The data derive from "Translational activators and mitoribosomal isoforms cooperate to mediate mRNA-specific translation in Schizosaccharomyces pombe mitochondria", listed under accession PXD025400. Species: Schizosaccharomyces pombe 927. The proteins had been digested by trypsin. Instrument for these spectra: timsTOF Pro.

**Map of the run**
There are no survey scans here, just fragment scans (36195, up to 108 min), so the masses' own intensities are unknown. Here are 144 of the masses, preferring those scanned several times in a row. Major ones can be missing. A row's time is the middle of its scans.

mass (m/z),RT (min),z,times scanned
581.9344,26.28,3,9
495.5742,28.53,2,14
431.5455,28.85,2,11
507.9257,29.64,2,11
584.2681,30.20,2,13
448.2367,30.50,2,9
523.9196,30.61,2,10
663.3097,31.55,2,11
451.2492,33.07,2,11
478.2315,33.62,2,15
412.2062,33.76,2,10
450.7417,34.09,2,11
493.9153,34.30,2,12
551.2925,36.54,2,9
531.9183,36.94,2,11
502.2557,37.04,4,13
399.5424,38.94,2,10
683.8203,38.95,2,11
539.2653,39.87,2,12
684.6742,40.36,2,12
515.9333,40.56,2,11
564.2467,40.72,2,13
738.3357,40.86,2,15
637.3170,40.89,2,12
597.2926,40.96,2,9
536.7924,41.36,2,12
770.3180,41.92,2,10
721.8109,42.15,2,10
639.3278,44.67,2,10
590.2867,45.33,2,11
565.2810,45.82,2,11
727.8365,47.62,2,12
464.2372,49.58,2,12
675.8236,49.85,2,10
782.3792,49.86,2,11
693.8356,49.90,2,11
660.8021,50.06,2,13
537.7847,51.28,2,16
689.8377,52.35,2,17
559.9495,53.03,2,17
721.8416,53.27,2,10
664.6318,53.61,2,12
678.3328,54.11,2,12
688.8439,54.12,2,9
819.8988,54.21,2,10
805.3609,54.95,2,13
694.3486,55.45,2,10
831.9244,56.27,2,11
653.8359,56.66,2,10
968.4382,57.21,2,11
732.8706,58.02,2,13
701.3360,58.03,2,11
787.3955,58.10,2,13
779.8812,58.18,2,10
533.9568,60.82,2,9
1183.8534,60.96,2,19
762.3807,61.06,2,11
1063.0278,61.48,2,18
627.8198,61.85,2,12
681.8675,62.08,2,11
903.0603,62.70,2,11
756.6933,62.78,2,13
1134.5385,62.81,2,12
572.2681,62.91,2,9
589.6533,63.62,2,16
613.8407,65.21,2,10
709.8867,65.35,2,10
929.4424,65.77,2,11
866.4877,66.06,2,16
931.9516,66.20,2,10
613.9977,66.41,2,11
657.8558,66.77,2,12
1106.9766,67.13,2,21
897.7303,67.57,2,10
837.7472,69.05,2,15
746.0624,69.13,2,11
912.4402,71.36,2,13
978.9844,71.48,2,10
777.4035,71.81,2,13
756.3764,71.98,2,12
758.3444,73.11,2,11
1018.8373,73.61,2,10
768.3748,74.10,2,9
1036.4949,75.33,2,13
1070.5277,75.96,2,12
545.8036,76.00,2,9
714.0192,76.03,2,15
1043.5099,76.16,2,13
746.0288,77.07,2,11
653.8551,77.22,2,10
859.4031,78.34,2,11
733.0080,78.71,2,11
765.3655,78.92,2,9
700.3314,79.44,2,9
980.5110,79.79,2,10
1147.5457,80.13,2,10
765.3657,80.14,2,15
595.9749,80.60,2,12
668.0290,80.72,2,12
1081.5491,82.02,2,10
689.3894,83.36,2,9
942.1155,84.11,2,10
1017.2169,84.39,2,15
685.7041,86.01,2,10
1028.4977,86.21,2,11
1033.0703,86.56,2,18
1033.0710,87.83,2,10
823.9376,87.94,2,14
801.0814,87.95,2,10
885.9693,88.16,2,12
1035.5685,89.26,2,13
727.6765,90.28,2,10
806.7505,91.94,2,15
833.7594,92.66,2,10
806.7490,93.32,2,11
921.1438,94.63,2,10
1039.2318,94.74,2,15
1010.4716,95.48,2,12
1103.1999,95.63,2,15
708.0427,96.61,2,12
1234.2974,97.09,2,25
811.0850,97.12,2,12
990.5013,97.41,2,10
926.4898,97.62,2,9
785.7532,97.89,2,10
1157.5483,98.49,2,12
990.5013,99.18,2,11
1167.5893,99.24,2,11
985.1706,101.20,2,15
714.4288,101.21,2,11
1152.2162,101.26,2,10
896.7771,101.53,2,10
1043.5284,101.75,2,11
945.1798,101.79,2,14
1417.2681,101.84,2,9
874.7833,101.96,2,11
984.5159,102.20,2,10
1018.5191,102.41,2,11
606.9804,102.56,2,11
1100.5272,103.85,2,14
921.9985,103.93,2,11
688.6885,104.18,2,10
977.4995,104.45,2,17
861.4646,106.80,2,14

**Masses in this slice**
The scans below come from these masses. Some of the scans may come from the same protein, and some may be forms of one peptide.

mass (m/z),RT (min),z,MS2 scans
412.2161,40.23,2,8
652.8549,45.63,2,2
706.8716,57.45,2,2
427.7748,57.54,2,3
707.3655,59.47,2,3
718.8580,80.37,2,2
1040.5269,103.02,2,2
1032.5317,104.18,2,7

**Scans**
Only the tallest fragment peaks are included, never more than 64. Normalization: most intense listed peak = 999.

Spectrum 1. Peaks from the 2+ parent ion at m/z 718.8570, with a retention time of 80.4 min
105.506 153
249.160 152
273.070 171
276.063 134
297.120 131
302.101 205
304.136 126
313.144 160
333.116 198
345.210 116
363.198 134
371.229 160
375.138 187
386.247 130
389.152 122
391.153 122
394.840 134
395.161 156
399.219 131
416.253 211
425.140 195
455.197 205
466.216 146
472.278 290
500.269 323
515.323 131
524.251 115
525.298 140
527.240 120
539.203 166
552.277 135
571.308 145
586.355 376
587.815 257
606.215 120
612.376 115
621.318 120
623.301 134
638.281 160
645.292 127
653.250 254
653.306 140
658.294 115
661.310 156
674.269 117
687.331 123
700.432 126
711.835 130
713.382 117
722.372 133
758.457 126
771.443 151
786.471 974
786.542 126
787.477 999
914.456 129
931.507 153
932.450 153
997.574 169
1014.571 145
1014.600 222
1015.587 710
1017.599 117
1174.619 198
Leading candidate: DFC(+57.02)DLSIAVATPK
ID confidence: confident
Source protein: Probable dihydrolipoyllysine-residue succinyltransferase component of 2-oxoglutarate dehydrogenase complex, mitochondrial (kgd2, O94681)
Marked peaks:
105.506 153 unknown
249.160 152 unknown
273.070 171 unknown
276.063 134 unknown
297.120 131 unknown
302.101 205 unknown
304.136 126 unknown
313.144 160 unknown
333.116 198 unknown
345.210 116 y3
363.198 134 unknown
371.229 160 SIAV internal
375.138 187 unknown
386.247 130 unknown
389.152 122 C(+57.02)DL internal
391.153 122 unknown
394.840 134 unknown
395.161 156 unknown
399.219 131 y4-NH3
416.253 211 y4
425.140 195 unknown
455.197 205 unknown
466.216 146 unknown
472.278 290 unknown
500.269 323 unknown
515.323 131 y5
524.251 115 unknown
525.298 140 unknown
527.240 120 unknown
539.203 166 unknown
552.277 135 unknown
571.308 145 unknown
586.355 376 y6
587.815 257 y11(2+)
606.215 120 unknown
612.376 115 unknown
621.318 120 unknown
623.301 134 unknown
638.281 160 unknown
645.292 127 unknown
653.250 254 unknown
653.306 140 unknown
658.294 115 unknown
661.310 156 unknown
674.269 117 unknown
687.331 123 unknown
700.432 126 unknown
711.835 130 unknown
713.382 117 unknown
722.372 133 unknown
758.457 126 unknown
771.443 151 unknown
786.471 974 y8
786.542 126 unknown
787.477 999 unknown
914.456 129 unknown
931.507 153 unknown
932.450 153 unknown
997.574 169 y10-NH3
1014.571 145 y10
1014.600 222 unknown
1015.587 710 unknown
1017.599 117 unknown
1174.619 198 y11

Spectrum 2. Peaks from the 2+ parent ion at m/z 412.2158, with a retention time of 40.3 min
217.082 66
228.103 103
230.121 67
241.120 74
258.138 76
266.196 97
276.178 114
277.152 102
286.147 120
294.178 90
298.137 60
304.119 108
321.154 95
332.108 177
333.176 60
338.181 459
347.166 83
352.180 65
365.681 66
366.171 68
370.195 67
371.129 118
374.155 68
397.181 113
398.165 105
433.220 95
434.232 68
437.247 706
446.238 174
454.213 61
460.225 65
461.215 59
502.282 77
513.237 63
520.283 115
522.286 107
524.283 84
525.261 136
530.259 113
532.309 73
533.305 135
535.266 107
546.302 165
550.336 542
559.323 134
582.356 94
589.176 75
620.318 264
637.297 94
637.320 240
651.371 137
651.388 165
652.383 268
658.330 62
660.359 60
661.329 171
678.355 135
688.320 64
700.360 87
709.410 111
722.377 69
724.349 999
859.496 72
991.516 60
Leading candidate: GDTLVYR
ID confidence: probable
Source protein: Probable dihydrolipoyllysine-residue succinyltransferase component of 2-oxoglutarate dehydrogenase complex, mitochondrial (kgd2, O94681)
Marked peaks:
217.082 66 unknown
228.103 103 unknown
230.121 67 unknown
241.120 74 unknown
258.138 76 unknown
266.196 97 unknown
276.178 114 unknown
277.152 102 unknown
286.147 120 unknown
294.178 90 unknown
298.137 60 unknown
304.119 108 unknown
321.154 95 y2-NH3
332.108 177 unknown
333.176 60 unknown
338.181 459 y2
347.166 83 unknown
352.180 65 unknown
365.681 66 unknown
366.171 68 unknown
370.195 67 unknown
371.129 118 unknown
374.155 68 unknown
397.181 113 unknown
398.165 105 unknown
433.220 95 unknown
434.232 68 unknown
437.247 706 y3
446.238 174 unknown
454.213 61 unknown
460.225 65 unknown
461.215 59 unknown
502.282 77 unknown
513.237 63 unknown
520.283 115 unknown
522.286 107 unknown
524.283 84 unknown
525.261 136 unknown
530.259 113 unknown
532.309 73 unknown
533.305 135 y4-NH3
535.266 107 unknown
546.302 165 unknown
550.336 542 y4
559.323 134 unknown
582.356 94 unknown
589.176 75 unknown
620.318 264 unknown
637.297 94 unknown
637.320 240 unknown
651.371 137 unknown
651.388 165 y5
652.383 268 unknown
658.330 62 unknown
660.359 60 unknown
661.329 171 unknown
678.355 135 unknown
688.320 64 unknown
700.360 87 unknown
709.410 111 unknown
722.377 69 unknown
724.349 999 unknown
859.496 72 unknown
991.516 60 unknown

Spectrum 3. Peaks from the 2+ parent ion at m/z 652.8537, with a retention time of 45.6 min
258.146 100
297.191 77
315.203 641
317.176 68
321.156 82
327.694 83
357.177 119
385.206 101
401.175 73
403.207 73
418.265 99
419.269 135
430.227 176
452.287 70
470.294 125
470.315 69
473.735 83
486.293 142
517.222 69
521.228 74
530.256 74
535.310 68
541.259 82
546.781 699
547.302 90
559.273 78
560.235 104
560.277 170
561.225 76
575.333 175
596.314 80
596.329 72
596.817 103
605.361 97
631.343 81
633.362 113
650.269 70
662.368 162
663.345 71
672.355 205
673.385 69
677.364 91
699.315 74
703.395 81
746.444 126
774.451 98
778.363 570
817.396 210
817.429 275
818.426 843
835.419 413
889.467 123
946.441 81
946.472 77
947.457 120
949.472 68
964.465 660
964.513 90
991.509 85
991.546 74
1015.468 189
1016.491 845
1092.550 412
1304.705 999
Leading candidate: LVKEYIEDPAK
ID confidence: confident
Source protein: Probable dihydrolipoyllysine-residue succinyltransferase component of 2-oxoglutarate dehydrogenase complex, mitochondrial (kgd2, O94681)
Marked peaks:
258.146 100 unknown
297.191 77 y3-H2O
315.203 641 y3
317.176 68 unknown
321.156 82 unknown
327.694 83 unknown
357.177 119 unknown
385.206 101 unknown
401.175 73 unknown
403.207 73 unknown
418.265 99 unknown
419.269 135 unknown
430.227 176 y4
452.287 70 b4-H2O
470.294 125 b4
470.315 69 unknown
473.735 83 y8-H2O(2+)
486.293 142 unknown
517.222 69 unknown
521.228 74 unknown
530.256 74 unknown
535.310 68 unknown
541.259 82 y5-H2O
546.781 699 y9(2+)
547.302 90 unknown
559.273 78 y5
560.235 104 unknown
560.277 170 unknown
561.225 76 unknown
575.333 175 unknown
596.314 80 y10(2+)
596.329 72 unknown
596.817 103 y10(2+) 13C
605.361 97 a5
631.343 81 unknown
633.362 113 b5
650.269 70 unknown
662.368 162 unknown
663.345 71 unknown
672.355 205 y6
673.385 69 unknown
677.364 91 unknown
699.315 74 unknown
703.395 81 unknown
746.444 126 b6
774.451 98 unknown
778.363 570 unknown
817.396 210 y7-H2O
817.429 275 unknown
818.426 843 unknown
835.419 413 y7
889.467 123 unknown
946.441 81 y8-H2O
946.472 77 unknown
947.457 120 unknown
949.472 68 unknown
964.465 660 y8
964.513 90 unknown
991.509 85 unknown
991.546 74 unknown
1015.468 189 unknown
1016.491 845 unknown
1092.550 412 y9
1304.705 999 prec

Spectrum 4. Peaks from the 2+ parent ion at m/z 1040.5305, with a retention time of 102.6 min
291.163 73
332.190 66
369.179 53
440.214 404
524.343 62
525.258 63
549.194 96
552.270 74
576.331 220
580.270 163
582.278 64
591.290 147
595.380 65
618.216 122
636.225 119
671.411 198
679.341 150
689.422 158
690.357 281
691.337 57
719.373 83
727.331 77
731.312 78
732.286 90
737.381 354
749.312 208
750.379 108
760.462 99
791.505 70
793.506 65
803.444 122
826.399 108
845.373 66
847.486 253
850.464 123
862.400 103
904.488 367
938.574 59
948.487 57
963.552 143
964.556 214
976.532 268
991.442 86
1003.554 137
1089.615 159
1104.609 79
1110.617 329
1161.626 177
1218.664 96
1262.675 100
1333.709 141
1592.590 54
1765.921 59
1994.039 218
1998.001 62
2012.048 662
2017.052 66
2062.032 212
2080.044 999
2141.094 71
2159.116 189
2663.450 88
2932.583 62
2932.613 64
Leading candidate: NAESM(+15.99)SLLEIESAIATLGSK
ID confidence: confident
Source protein: Probable dihydrolipoyllysine-residue succinyltransferase component of 2-oxoglutarate dehydrogenase complex, mitochondrial (kgd2, O94681)
Marked peaks:
291.163 73 y3
332.190 66 unknown
369.179 53 unknown
440.214 404 unknown
524.343 62 unknown
525.258 63 unknown
549.194 96 b5
552.270 74 unknown
576.331 220 y6
580.270 163 unknown
582.278 64 unknown
591.290 147 unknown
595.380 65 unknown
618.216 122 b6-H2O
636.225 119 b6
671.411 198 y7-H2O
679.341 150 unknown
689.422 158 y7
690.357 281 unknown
691.337 57 unknown
719.373 83 unknown
727.331 77 unknown
731.312 78 b7-H2O
732.286 90 b7-NH3
737.381 354 unknown
749.312 208 b7
750.379 108 unknown
760.462 99 y8
791.505 70 unknown
793.506 65 unknown
803.444 122 unknown
826.399 108 unknown
845.373 66 b8-NH3
847.486 253 y9
850.464 123 unknown
862.400 103 b8
904.488 367 unknown
938.574 59 unknown
948.487 57 unknown
963.552 143 unknown
964.556 214 unknown
976.532 268 y10
991.442 86 b9
1003.554 137 unknown
1089.615 159 y11
1104.609 79 unknown
1110.617 329 unknown
1161.626 177 unknown
1218.664 96 y12
1262.675 100 unknown
1333.709 141 unknown
1592.590 54 unknown
1765.921 59 y17
1994.039 218 unknown
1998.001 62 unknown
2012.048 662 unknown
2017.052 66 unknown
2062.032 212 unknown
2080.044 999 prec
2141.094 71 unknown
2159.116 189 unknown
2663.450 88 unknown
2932.583 62 unknown
2932.613 64 unknown

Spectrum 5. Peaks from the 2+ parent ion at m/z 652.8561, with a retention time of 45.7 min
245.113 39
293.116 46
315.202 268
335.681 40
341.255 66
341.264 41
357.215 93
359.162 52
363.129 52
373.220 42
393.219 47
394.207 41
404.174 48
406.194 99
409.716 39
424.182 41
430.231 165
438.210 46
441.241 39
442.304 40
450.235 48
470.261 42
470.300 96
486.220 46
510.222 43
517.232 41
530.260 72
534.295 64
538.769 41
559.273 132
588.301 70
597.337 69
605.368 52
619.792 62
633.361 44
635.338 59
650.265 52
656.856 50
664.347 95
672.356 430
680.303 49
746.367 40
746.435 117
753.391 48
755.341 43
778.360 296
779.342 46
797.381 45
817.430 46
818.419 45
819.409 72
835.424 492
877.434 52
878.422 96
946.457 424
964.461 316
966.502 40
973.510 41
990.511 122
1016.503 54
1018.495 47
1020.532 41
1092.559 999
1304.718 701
The same precursor as scan 3 and at about the same time. Shared peaks include that scan's b6, y3, y4, y5, y6, y7, y8 and y9.
Leading candidate: LVKEYIEDPAK
ID confidence: confident
Source protein: Probable dihydrolipoyllysine-residue succinyltransferase component of 2-oxoglutarate dehydrogenase complex, mitochondrial (kgd2, O94681)
Marked peaks:
245.113 39 unknown
293.116 46 EY internal
315.202 268 y3
335.681 40 unknown
341.255 66 b3
341.264 41 unknown
357.215 93 VKE internal
359.162 52 unknown
363.129 52 unknown
373.220 42 unknown
393.219 47 unknown
394.207 41 unknown
404.174 48 unknown
406.194 99 unknown
409.716 39 unknown
424.182 41 unknown
430.231 165 y4
438.210 46 unknown
441.241 39 unknown
442.304 40 a4
450.235 48 unknown
470.261 42 unknown
470.300 96 b4
486.220 46 unknown
510.222 43 unknown
517.232 41 unknown
530.260 72 unknown
534.295 64 KEYI internal
538.769 41 unknown
559.273 132 y5
588.301 70 unknown
597.337 69 unknown
605.368 52 a5
619.792 62 unknown
633.361 44 b5
635.338 59 unknown
650.265 52 unknown
656.856 50 unknown
664.347 95 unknown
672.356 430 y6
680.303 49 unknown
746.367 40 unknown
746.435 117 b6
753.391 48 unknown
755.341 43 unknown
778.360 296 unknown
779.342 46 unknown
797.381 45 unknown
817.430 46 unknown
818.419 45 unknown
819.409 72 unknown
835.424 492 y7
877.434 52 unknown
878.422 96 unknown
946.457 424 y8-H2O
964.461 316 y8
966.502 40 unknown
973.510 41 unknown
990.511 122 b8
1016.503 54 unknown
1018.495 47 unknown
1020.532 41 unknown
1092.559 999 y9
1304.718 701 prec

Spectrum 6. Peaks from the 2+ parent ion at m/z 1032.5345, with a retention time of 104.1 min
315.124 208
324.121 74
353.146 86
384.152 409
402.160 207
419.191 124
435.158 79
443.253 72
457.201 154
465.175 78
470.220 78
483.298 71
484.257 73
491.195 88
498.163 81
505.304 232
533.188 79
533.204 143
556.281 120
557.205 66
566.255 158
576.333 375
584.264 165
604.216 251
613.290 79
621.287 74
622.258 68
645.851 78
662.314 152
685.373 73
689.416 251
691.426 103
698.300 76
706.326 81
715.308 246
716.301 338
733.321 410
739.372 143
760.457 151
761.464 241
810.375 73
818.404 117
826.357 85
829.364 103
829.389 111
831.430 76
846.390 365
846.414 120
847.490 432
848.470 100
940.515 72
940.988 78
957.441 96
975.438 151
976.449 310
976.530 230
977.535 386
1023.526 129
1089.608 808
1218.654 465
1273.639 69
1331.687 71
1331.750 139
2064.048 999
Relative to scan 4, this peptide measures about 15.99 Da lighter. Shared peaks include scan 4's y6, y7, y8, y9, y10, y11 and y12. Moved by the same mass: scan 4's b5 to 533.204, b7 to 733.321, b8 to 846.414, b9 to 975.438.
Leading candidate: NAESMSLLEIESAIATLGSK
ID confidence: confident
Source protein: Probable dihydrolipoyllysine-residue succinyltransferase component of 2-oxoglutarate dehydrogenase complex, mitochondrial (kgd2, O94681)
Marked peaks:
315.124 208 b3
324.121 74 unknown
353.146 86 unknown
384.152 409 b4-H2O
402.160 207 b4
419.191 124 unknown
435.158 79 unknown
443.253 72 SLLE internal
457.201 154 unknown
465.175 78 unknown
470.220 78 unknown
483.298 71 unknown
484.257 73 unknown
491.195 88 unknown
498.163 81 unknown
505.304 232 y5
533.188 79 unknown
533.204 143 b5
556.281 120 unknown
557.205 66 unknown
566.255 158 unknown
576.333 375 y6
584.264 165 unknown
604.216 251 unknown
613.290 79 unknown
621.287 74 unknown
622.258 68 unknown
645.851 78 unknown
662.314 152 unknown
685.373 73 unknown
689.416 251 y7
691.426 103 unknown
698.300 76 unknown
706.326 81 unknown
715.308 246 b7-H2O
716.301 338 b7-NH3
733.321 410 b7
739.372 143 unknown
760.457 151 y8
761.464 241 unknown
810.375 73 unknown
818.404 117 a8
826.357 85 unknown
829.364 103 b8-NH3
829.389 111 unknown
831.430 76 unknown
846.390 365 unknown
846.414 120 b8
847.490 432 y9
848.470 100 unknown
940.515 72 unknown
940.988 78 unknown
957.441 96 b9-H2O
975.438 151 b9
976.449 310 unknown
976.530 230 y10
977.535 386 unknown
1023.526 129 prec-H2O(2+)
1089.608 808 y11
1218.654 465 y12
1273.639 69 unknown
1331.687 71 unknown
1331.750 139 y13
2064.048 999 prec

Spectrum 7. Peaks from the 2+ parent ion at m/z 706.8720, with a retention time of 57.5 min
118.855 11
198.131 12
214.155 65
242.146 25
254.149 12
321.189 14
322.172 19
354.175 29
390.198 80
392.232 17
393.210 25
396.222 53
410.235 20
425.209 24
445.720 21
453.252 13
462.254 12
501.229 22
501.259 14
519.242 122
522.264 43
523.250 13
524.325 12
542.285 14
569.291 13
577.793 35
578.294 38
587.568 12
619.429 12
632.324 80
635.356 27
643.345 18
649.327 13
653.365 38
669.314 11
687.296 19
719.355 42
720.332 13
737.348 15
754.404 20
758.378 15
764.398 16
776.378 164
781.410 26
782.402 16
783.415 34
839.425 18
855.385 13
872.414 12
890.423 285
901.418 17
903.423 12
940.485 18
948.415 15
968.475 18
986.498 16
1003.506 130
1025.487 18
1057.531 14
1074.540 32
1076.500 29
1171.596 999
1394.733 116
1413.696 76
Leading candidate: QIPAINGSIEGEGK
ID confidence: confident
Source protein: Probable dihydrolipoyllysine-residue succinyltransferase component of 2-oxoglutarate dehydrogenase complex, mitochondrial (kgd2, O94681)
Marked peaks:
118.855 11 unknown
198.131 12 unknown
214.155 65 a2
242.146 25 b2
254.149 12 unknown
321.189 14 b3-H2O
322.172 19 b3-NH3
354.175 29 unknown
390.198 80 y4
392.232 17 b4-H2O
393.210 25 b4-NH3
396.222 53 PAIN internal
410.235 20 b4
425.209 24 unknown
445.720 21 y9(2+)
453.252 13 unknown
462.254 12 unknown
501.229 22 y5-H2O
501.259 14 unknown
519.242 122 y5
522.264 43 unknown
523.250 13 unknown
524.325 12 unknown
542.285 14 unknown
569.291 13 unknown
577.793 35 y12-NH3(2+)
578.294 38 y12-NH3(2+) 13C
587.568 12 unknown
619.429 12 unknown
632.324 80 y6
635.356 27 unknown
643.345 18 unknown
649.327 13 unknown
653.365 38 unknown
669.314 11 unknown
687.296 19 unknown
719.355 42 y7
720.332 13 unknown
737.348 15 unknown
754.404 20 unknown
758.378 15 y8-H2O
764.398 16 b8-NH3
776.378 164 y8
781.410 26 b8
782.402 16 unknown
783.415 34 unknown
839.425 18 unknown
855.385 13 unknown
872.414 12 y9-H2O
890.423 285 y9
901.418 17 unknown
903.423 12 unknown
940.485 18 unknown
948.415 15 unknown
968.475 18 unknown
986.498 16 unknown
1003.506 130 y10
1025.487 18 unknown
1057.531 14 unknown
1074.540 32 y11
1076.500 29 unknown
1171.596 999 y12
1394.733 116 unknown
1413.696 76 unknown

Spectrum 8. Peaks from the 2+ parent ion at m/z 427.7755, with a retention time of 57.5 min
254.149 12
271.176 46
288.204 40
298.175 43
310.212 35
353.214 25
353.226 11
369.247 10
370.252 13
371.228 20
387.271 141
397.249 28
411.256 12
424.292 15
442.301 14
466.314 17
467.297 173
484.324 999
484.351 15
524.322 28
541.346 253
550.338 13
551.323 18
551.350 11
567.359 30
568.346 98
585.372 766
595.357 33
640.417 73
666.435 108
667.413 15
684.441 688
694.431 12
Leading candidate: GLVTPVIR
ID confidence: confident
Source protein: Probable dihydrolipoyllysine-residue succinyltransferase component of 2-oxoglutarate dehydrogenase complex, mitochondrial (kgd2, O94681)
Marked peaks:
254.149 12 unknown
271.176 46 y2-NH3
288.204 40 y2
298.175 43 VTP internal
310.212 35 PVI internal
353.214 25 b4-H2O
353.226 11 unknown
369.247 10 unknown
370.252 13 unknown
371.228 20 b4
387.271 141 y3
397.249 28 unknown
411.256 12 unknown
424.292 15 unknown
442.301 14 unknown
466.314 17 y4-H2O
467.297 173 y4-NH3
484.324 999 y4
484.351 15 unknown
524.322 28 unknown
541.346 253 unknown
550.338 13 unknown
551.323 18 unknown
551.350 11 unknown
567.359 30 unknown
568.346 98 y5-NH3
585.372 766 y5
595.357 33 unknown
640.417 73 unknown
666.435 108 y6-H2O
667.413 15 y6-NH3
684.441 688 y6
694.431 12 unknown

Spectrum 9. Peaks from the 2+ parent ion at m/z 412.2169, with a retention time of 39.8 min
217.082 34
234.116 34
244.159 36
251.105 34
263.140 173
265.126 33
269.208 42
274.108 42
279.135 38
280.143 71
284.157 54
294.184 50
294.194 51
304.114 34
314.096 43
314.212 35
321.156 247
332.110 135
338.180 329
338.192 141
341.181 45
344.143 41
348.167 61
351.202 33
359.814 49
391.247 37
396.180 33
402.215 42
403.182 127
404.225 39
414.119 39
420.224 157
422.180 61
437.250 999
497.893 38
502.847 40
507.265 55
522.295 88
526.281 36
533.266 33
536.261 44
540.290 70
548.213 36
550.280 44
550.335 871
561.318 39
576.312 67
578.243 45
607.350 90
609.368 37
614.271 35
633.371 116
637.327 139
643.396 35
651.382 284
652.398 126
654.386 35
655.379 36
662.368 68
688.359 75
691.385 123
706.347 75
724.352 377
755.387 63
The same precursor as scan 2 and at about the same time. The peaks in common include that scan's y2, y3, y4 and y5.
Leading candidate: GDTLVYR
ID confidence: confident
Source protein: Probable dihydrolipoyllysine-residue succinyltransferase component of 2-oxoglutarate dehydrogenase complex, mitochondrial (kgd2, O94681)
Marked peaks:
217.082 34 DT internal
234.116 34 unknown
244.159 36 unknown
251.105 34 unknown
263.140 173 VY internal
265.126 33 unknown
269.208 42 unknown
274.108 42 unknown
279.135 38 unknown
280.143 71 unknown
284.157 54 unknown
294.184 50 unknown
294.194 51 unknown
304.114 34 unknown
314.096 43 unknown
314.212 35 unknown
321.156 247 y2-NH3
332.110 135 unknown
338.180 329 y2
338.192 141 unknown
341.181 45 unknown
344.143 41 unknown
348.167 61 unknown
351.202 33 unknown
359.814 49 unknown
391.247 37 unknown
396.180 33 unknown
402.215 42 unknown
403.182 127 unknown
404.225 39 unknown
414.119 39 unknown
420.224 157 y3-NH3
422.180 61 unknown
437.250 999 y3
497.893 38 unknown
502.847 40 unknown
507.265 55 unknown
522.295 88 unknown
526.281 36 unknown
533.266 33 unknown
536.261 44 unknown
540.290 70 unknown
548.213 36 unknown
550.280 44 unknown
550.335 871 y4
561.318 39 unknown
576.312 67 unknown
578.243 45 unknown
607.350 90 unknown
609.368 37 unknown
614.271 35 unknown
633.371 116 y5-H2O
637.327 139 unknown
643.396 35 unknown
651.382 284 y5
652.398 126 unknown
654.386 35 unknown
655.379 36 unknown
662.368 68 unknown
688.359 75 unknown
691.385 123 unknown
706.347 75 unknown
724.352 377 unknown
755.387 63 unknown

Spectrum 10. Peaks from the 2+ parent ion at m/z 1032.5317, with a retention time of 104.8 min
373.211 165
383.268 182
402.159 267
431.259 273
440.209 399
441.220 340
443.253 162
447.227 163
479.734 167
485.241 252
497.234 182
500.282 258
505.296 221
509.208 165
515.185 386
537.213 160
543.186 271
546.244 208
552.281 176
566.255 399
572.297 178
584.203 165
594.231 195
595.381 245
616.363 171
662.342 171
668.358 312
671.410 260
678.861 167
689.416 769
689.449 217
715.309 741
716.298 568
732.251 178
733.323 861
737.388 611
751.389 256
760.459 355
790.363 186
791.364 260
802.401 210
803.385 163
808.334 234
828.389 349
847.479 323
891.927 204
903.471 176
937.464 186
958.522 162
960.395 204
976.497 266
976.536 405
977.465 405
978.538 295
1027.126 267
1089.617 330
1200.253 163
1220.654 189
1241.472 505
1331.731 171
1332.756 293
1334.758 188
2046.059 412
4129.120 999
Same precursor as scan 6. Shared peaks include that scan's b7, y5, y7, y8, y9, y10, y11 and y13.
Leading candidate: NAESMSLLEIESAIATLGSK
ID confidence: probable
Source protein: Probable dihydrolipoyllysine-residue succinyltransferase component of 2-oxoglutarate dehydrogenase complex, mitochondrial (kgd2, O94681)
Marked peaks:
373.211 165 unknown
383.268 182 unknown
402.159 267 b4
431.259 273 unknown
440.209 399 unknown
441.220 340 unknown
443.253 162 unknown
447.227 163 unknown
479.734 167 unknown
485.241 252 unknown
497.234 182 unknown
500.282 258 unknown
505.296 221 y5
509.208 165 unknown
515.185 386 b5-H2O
537.213 160 unknown
543.186 271 unknown
546.244 208 unknown
552.281 176 unknown
566.255 399 unknown
572.297 178 unknown
584.203 165 unknown
594.231 195 unknown
595.381 245 unknown
616.363 171 unknown
662.342 171 unknown
668.358 312 unknown
671.410 260 y7-H2O
678.861 167 unknown
689.416 769 y7
689.449 217 unknown
715.309 741 b7-H2O
716.298 568 b7-NH3
732.251 178 unknown
733.323 861 b7
737.388 611 unknown
751.389 256 unknown
760.459 355 y8
790.363 186 unknown
791.364 260 unknown
802.401 210 unknown
803.385 163 unknown
808.334 234 unknown
828.389 349 b8-H2O
847.479 323 y9
891.927 204 unknown
903.471 176 unknown
937.464 186 unknown
958.522 162 y10-H2O
960.395 204 unknown
976.497 266 unknown
976.536 405 y10
977.465 405 unknown
978.538 295 unknown
1027.126 267 unknown
1089.617 330 y11
1200.253 163 unknown
1220.654 189 unknown
1241.472 505 unknown
1331.731 171 y13
1332.756 293 unknown
1334.758 188 unknown
2046.059 412 unknown
4129.120 999 unknown

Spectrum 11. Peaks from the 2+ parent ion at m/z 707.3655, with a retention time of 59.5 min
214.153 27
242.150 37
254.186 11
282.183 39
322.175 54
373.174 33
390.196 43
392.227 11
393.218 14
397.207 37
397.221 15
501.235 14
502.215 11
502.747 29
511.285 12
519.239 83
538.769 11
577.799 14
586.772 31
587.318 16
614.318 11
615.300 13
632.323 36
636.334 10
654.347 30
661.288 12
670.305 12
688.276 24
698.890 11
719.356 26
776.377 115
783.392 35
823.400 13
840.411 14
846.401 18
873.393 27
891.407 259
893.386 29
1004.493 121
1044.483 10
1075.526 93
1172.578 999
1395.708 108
Relative to scan 7, the neutral mass is about 0.99 Da heavier. The peaks in common include that scan's b2, y4, y5, y6, y7 and y8. Moved by the same mass: that scan's y9 to 891.407, y10 to 1004.493, y11 to 1075.526, y12 to 1172.578.
Leading candidate: QIPAIN(+0.98)GSIEGEGK
ID confidence: confident
Source protein: Probable dihydrolipoyllysine-residue succinyltransferase component of 2-oxoglutarate dehydrogenase complex, mitochondrial (kgd2, O94681)
Marked peaks:
214.153 27 a2
242.150 37 b2
254.186 11 unknown
282.183 39 IPA internal
322.175 54 b3-NH3
373.174 33 y4-NH3
390.196 43 y4
392.227 11 b4-H2O
393.218 14 unknown
397.207 37 PAIN(+0.98) internal
397.221 15 unknown
501.235 14 y5-H2O
502.215 11 y5-NH3
502.747 29 y10(2+)
511.285 12 unknown
519.239 83 y5
538.769 11 unknown
577.799 14 unknown
586.772 31 unknown
587.318 16 unknown
614.318 11 y6-H2O
615.300 13 y6-NH3
632.323 36 y6
636.334 10 unknown
654.347 30 unknown
661.288 12 unknown
670.305 12 unknown
688.276 24 unknown
698.890 11 unknown
719.356 26 y7
776.377 115 y8
783.392 35 unknown
823.400 13 unknown
840.411 14 unknown
846.401 18 unknown
873.393 27 y9-H2O
891.407 259 y9
893.386 29 unknown
1004.493 121 y10
1044.483 10 unknown
1075.526 93 y11
1172.578 999 y12
1395.708 108 unknown

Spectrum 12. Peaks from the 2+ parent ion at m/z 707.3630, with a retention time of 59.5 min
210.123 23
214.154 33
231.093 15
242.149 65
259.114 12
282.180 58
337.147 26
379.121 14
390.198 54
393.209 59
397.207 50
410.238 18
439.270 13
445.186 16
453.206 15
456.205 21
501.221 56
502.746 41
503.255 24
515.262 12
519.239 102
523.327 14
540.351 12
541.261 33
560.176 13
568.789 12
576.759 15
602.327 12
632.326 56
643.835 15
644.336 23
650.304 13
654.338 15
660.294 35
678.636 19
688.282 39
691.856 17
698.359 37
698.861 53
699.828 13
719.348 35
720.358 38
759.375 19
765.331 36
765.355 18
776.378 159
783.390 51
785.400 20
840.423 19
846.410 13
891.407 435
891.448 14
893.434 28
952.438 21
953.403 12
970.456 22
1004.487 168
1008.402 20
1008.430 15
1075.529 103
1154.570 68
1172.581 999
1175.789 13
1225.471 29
Same precursor as scan 11 and at about the same time. Recurring here: that scan's y6, y7, y8, y9, y10, y10(2+), y11 and y12.
Leading candidate: QIPAIN(+0.98)GSIEGEGK
ID confidence: confident
Source protein: Probable dihydrolipoyllysine-residue succinyltransferase component of 2-oxoglutarate dehydrogenase complex, mitochondrial (kgd2, O94681)
Marked peaks:
210.123 23 unknown
214.154 33 a2
231.093 15 unknown
242.149 65 b2
259.114 12 unknown
282.180 58 IPA internal
337.147 26 unknown
379.121 14 unknown
390.198 54 y4
393.209 59 b4-NH3
397.207 50 PAIN(+0.98) internal
410.238 18 b4
439.270 13 unknown
445.186 16 unknown
453.206 15 unknown
456.205 21 unknown
501.221 56 y5-H2O
502.746 41 y10(2+)
503.255 24 unknown
515.262 12 unknown
519.239 102 y5
523.327 14 b5
540.351 12 unknown
541.261 33 PAIN(+0.98)GS internal
560.176 13 unknown
568.789 12 unknown
576.759 15 unknown
602.327 12 unknown
632.326 56 y6
643.835 15 unknown
644.336 23 unknown
650.304 13 unknown
654.338 15 unknown
660.294 35 unknown
678.636 19 unknown
688.282 39 unknown
691.856 17 unknown
698.359 37 prec-H2O(2+)
698.861 53 prec-NH3(2+)
699.828 13 unknown
719.348 35 y7
720.358 38 unknown
759.375 19 unknown
765.331 36 unknown
765.355 18 unknown
776.378 159 y8
783.390 51 unknown
785.400 20 unknown
840.423 19 unknown
846.410 13 unknown
891.407 435 y9
891.448 14 unknown
893.434 28 unknown
952.438 21 unknown
953.403 12 unknown
970.456 22 unknown
1004.487 168 y10
1008.402 20 unknown
1008.430 15 unknown
1075.529 103 y11
1154.570 68 y12-H2O
1172.581 999 y12
1175.789 13 unknown
1225.471 29 unknown

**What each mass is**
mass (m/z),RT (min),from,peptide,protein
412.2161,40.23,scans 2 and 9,GDTLVYR,kgd2
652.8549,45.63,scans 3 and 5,LVKEYIEDPAK,kgd2
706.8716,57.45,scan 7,QIPAINGSIEGEGK,kgd2
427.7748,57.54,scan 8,GLVTPVIR,kgd2
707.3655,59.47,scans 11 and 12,QIPAIN(+0.98)GSIEGEGK,kgd2
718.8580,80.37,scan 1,DFC(+57.02)DLSIAVATPK,kgd2
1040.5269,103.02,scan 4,NAESM(+15.99)SLLEIESAIATLGSK,kgd2
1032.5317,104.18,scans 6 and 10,NAESMSLLEIESAIATLGSK,kgd2

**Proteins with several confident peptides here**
- Scans 1, 2, 3, 4, 5, 6, 7, 8, 9, 10, 11 and 12: 6 peptides of Probable dihydrolipoyllysine-residue succinyltransferase component of 2-oxoglutarate dehydrogenase complex, mitochondrial (kgd2, O94681). These scans cover residues 292-353 and 438-448 of its 452 residues.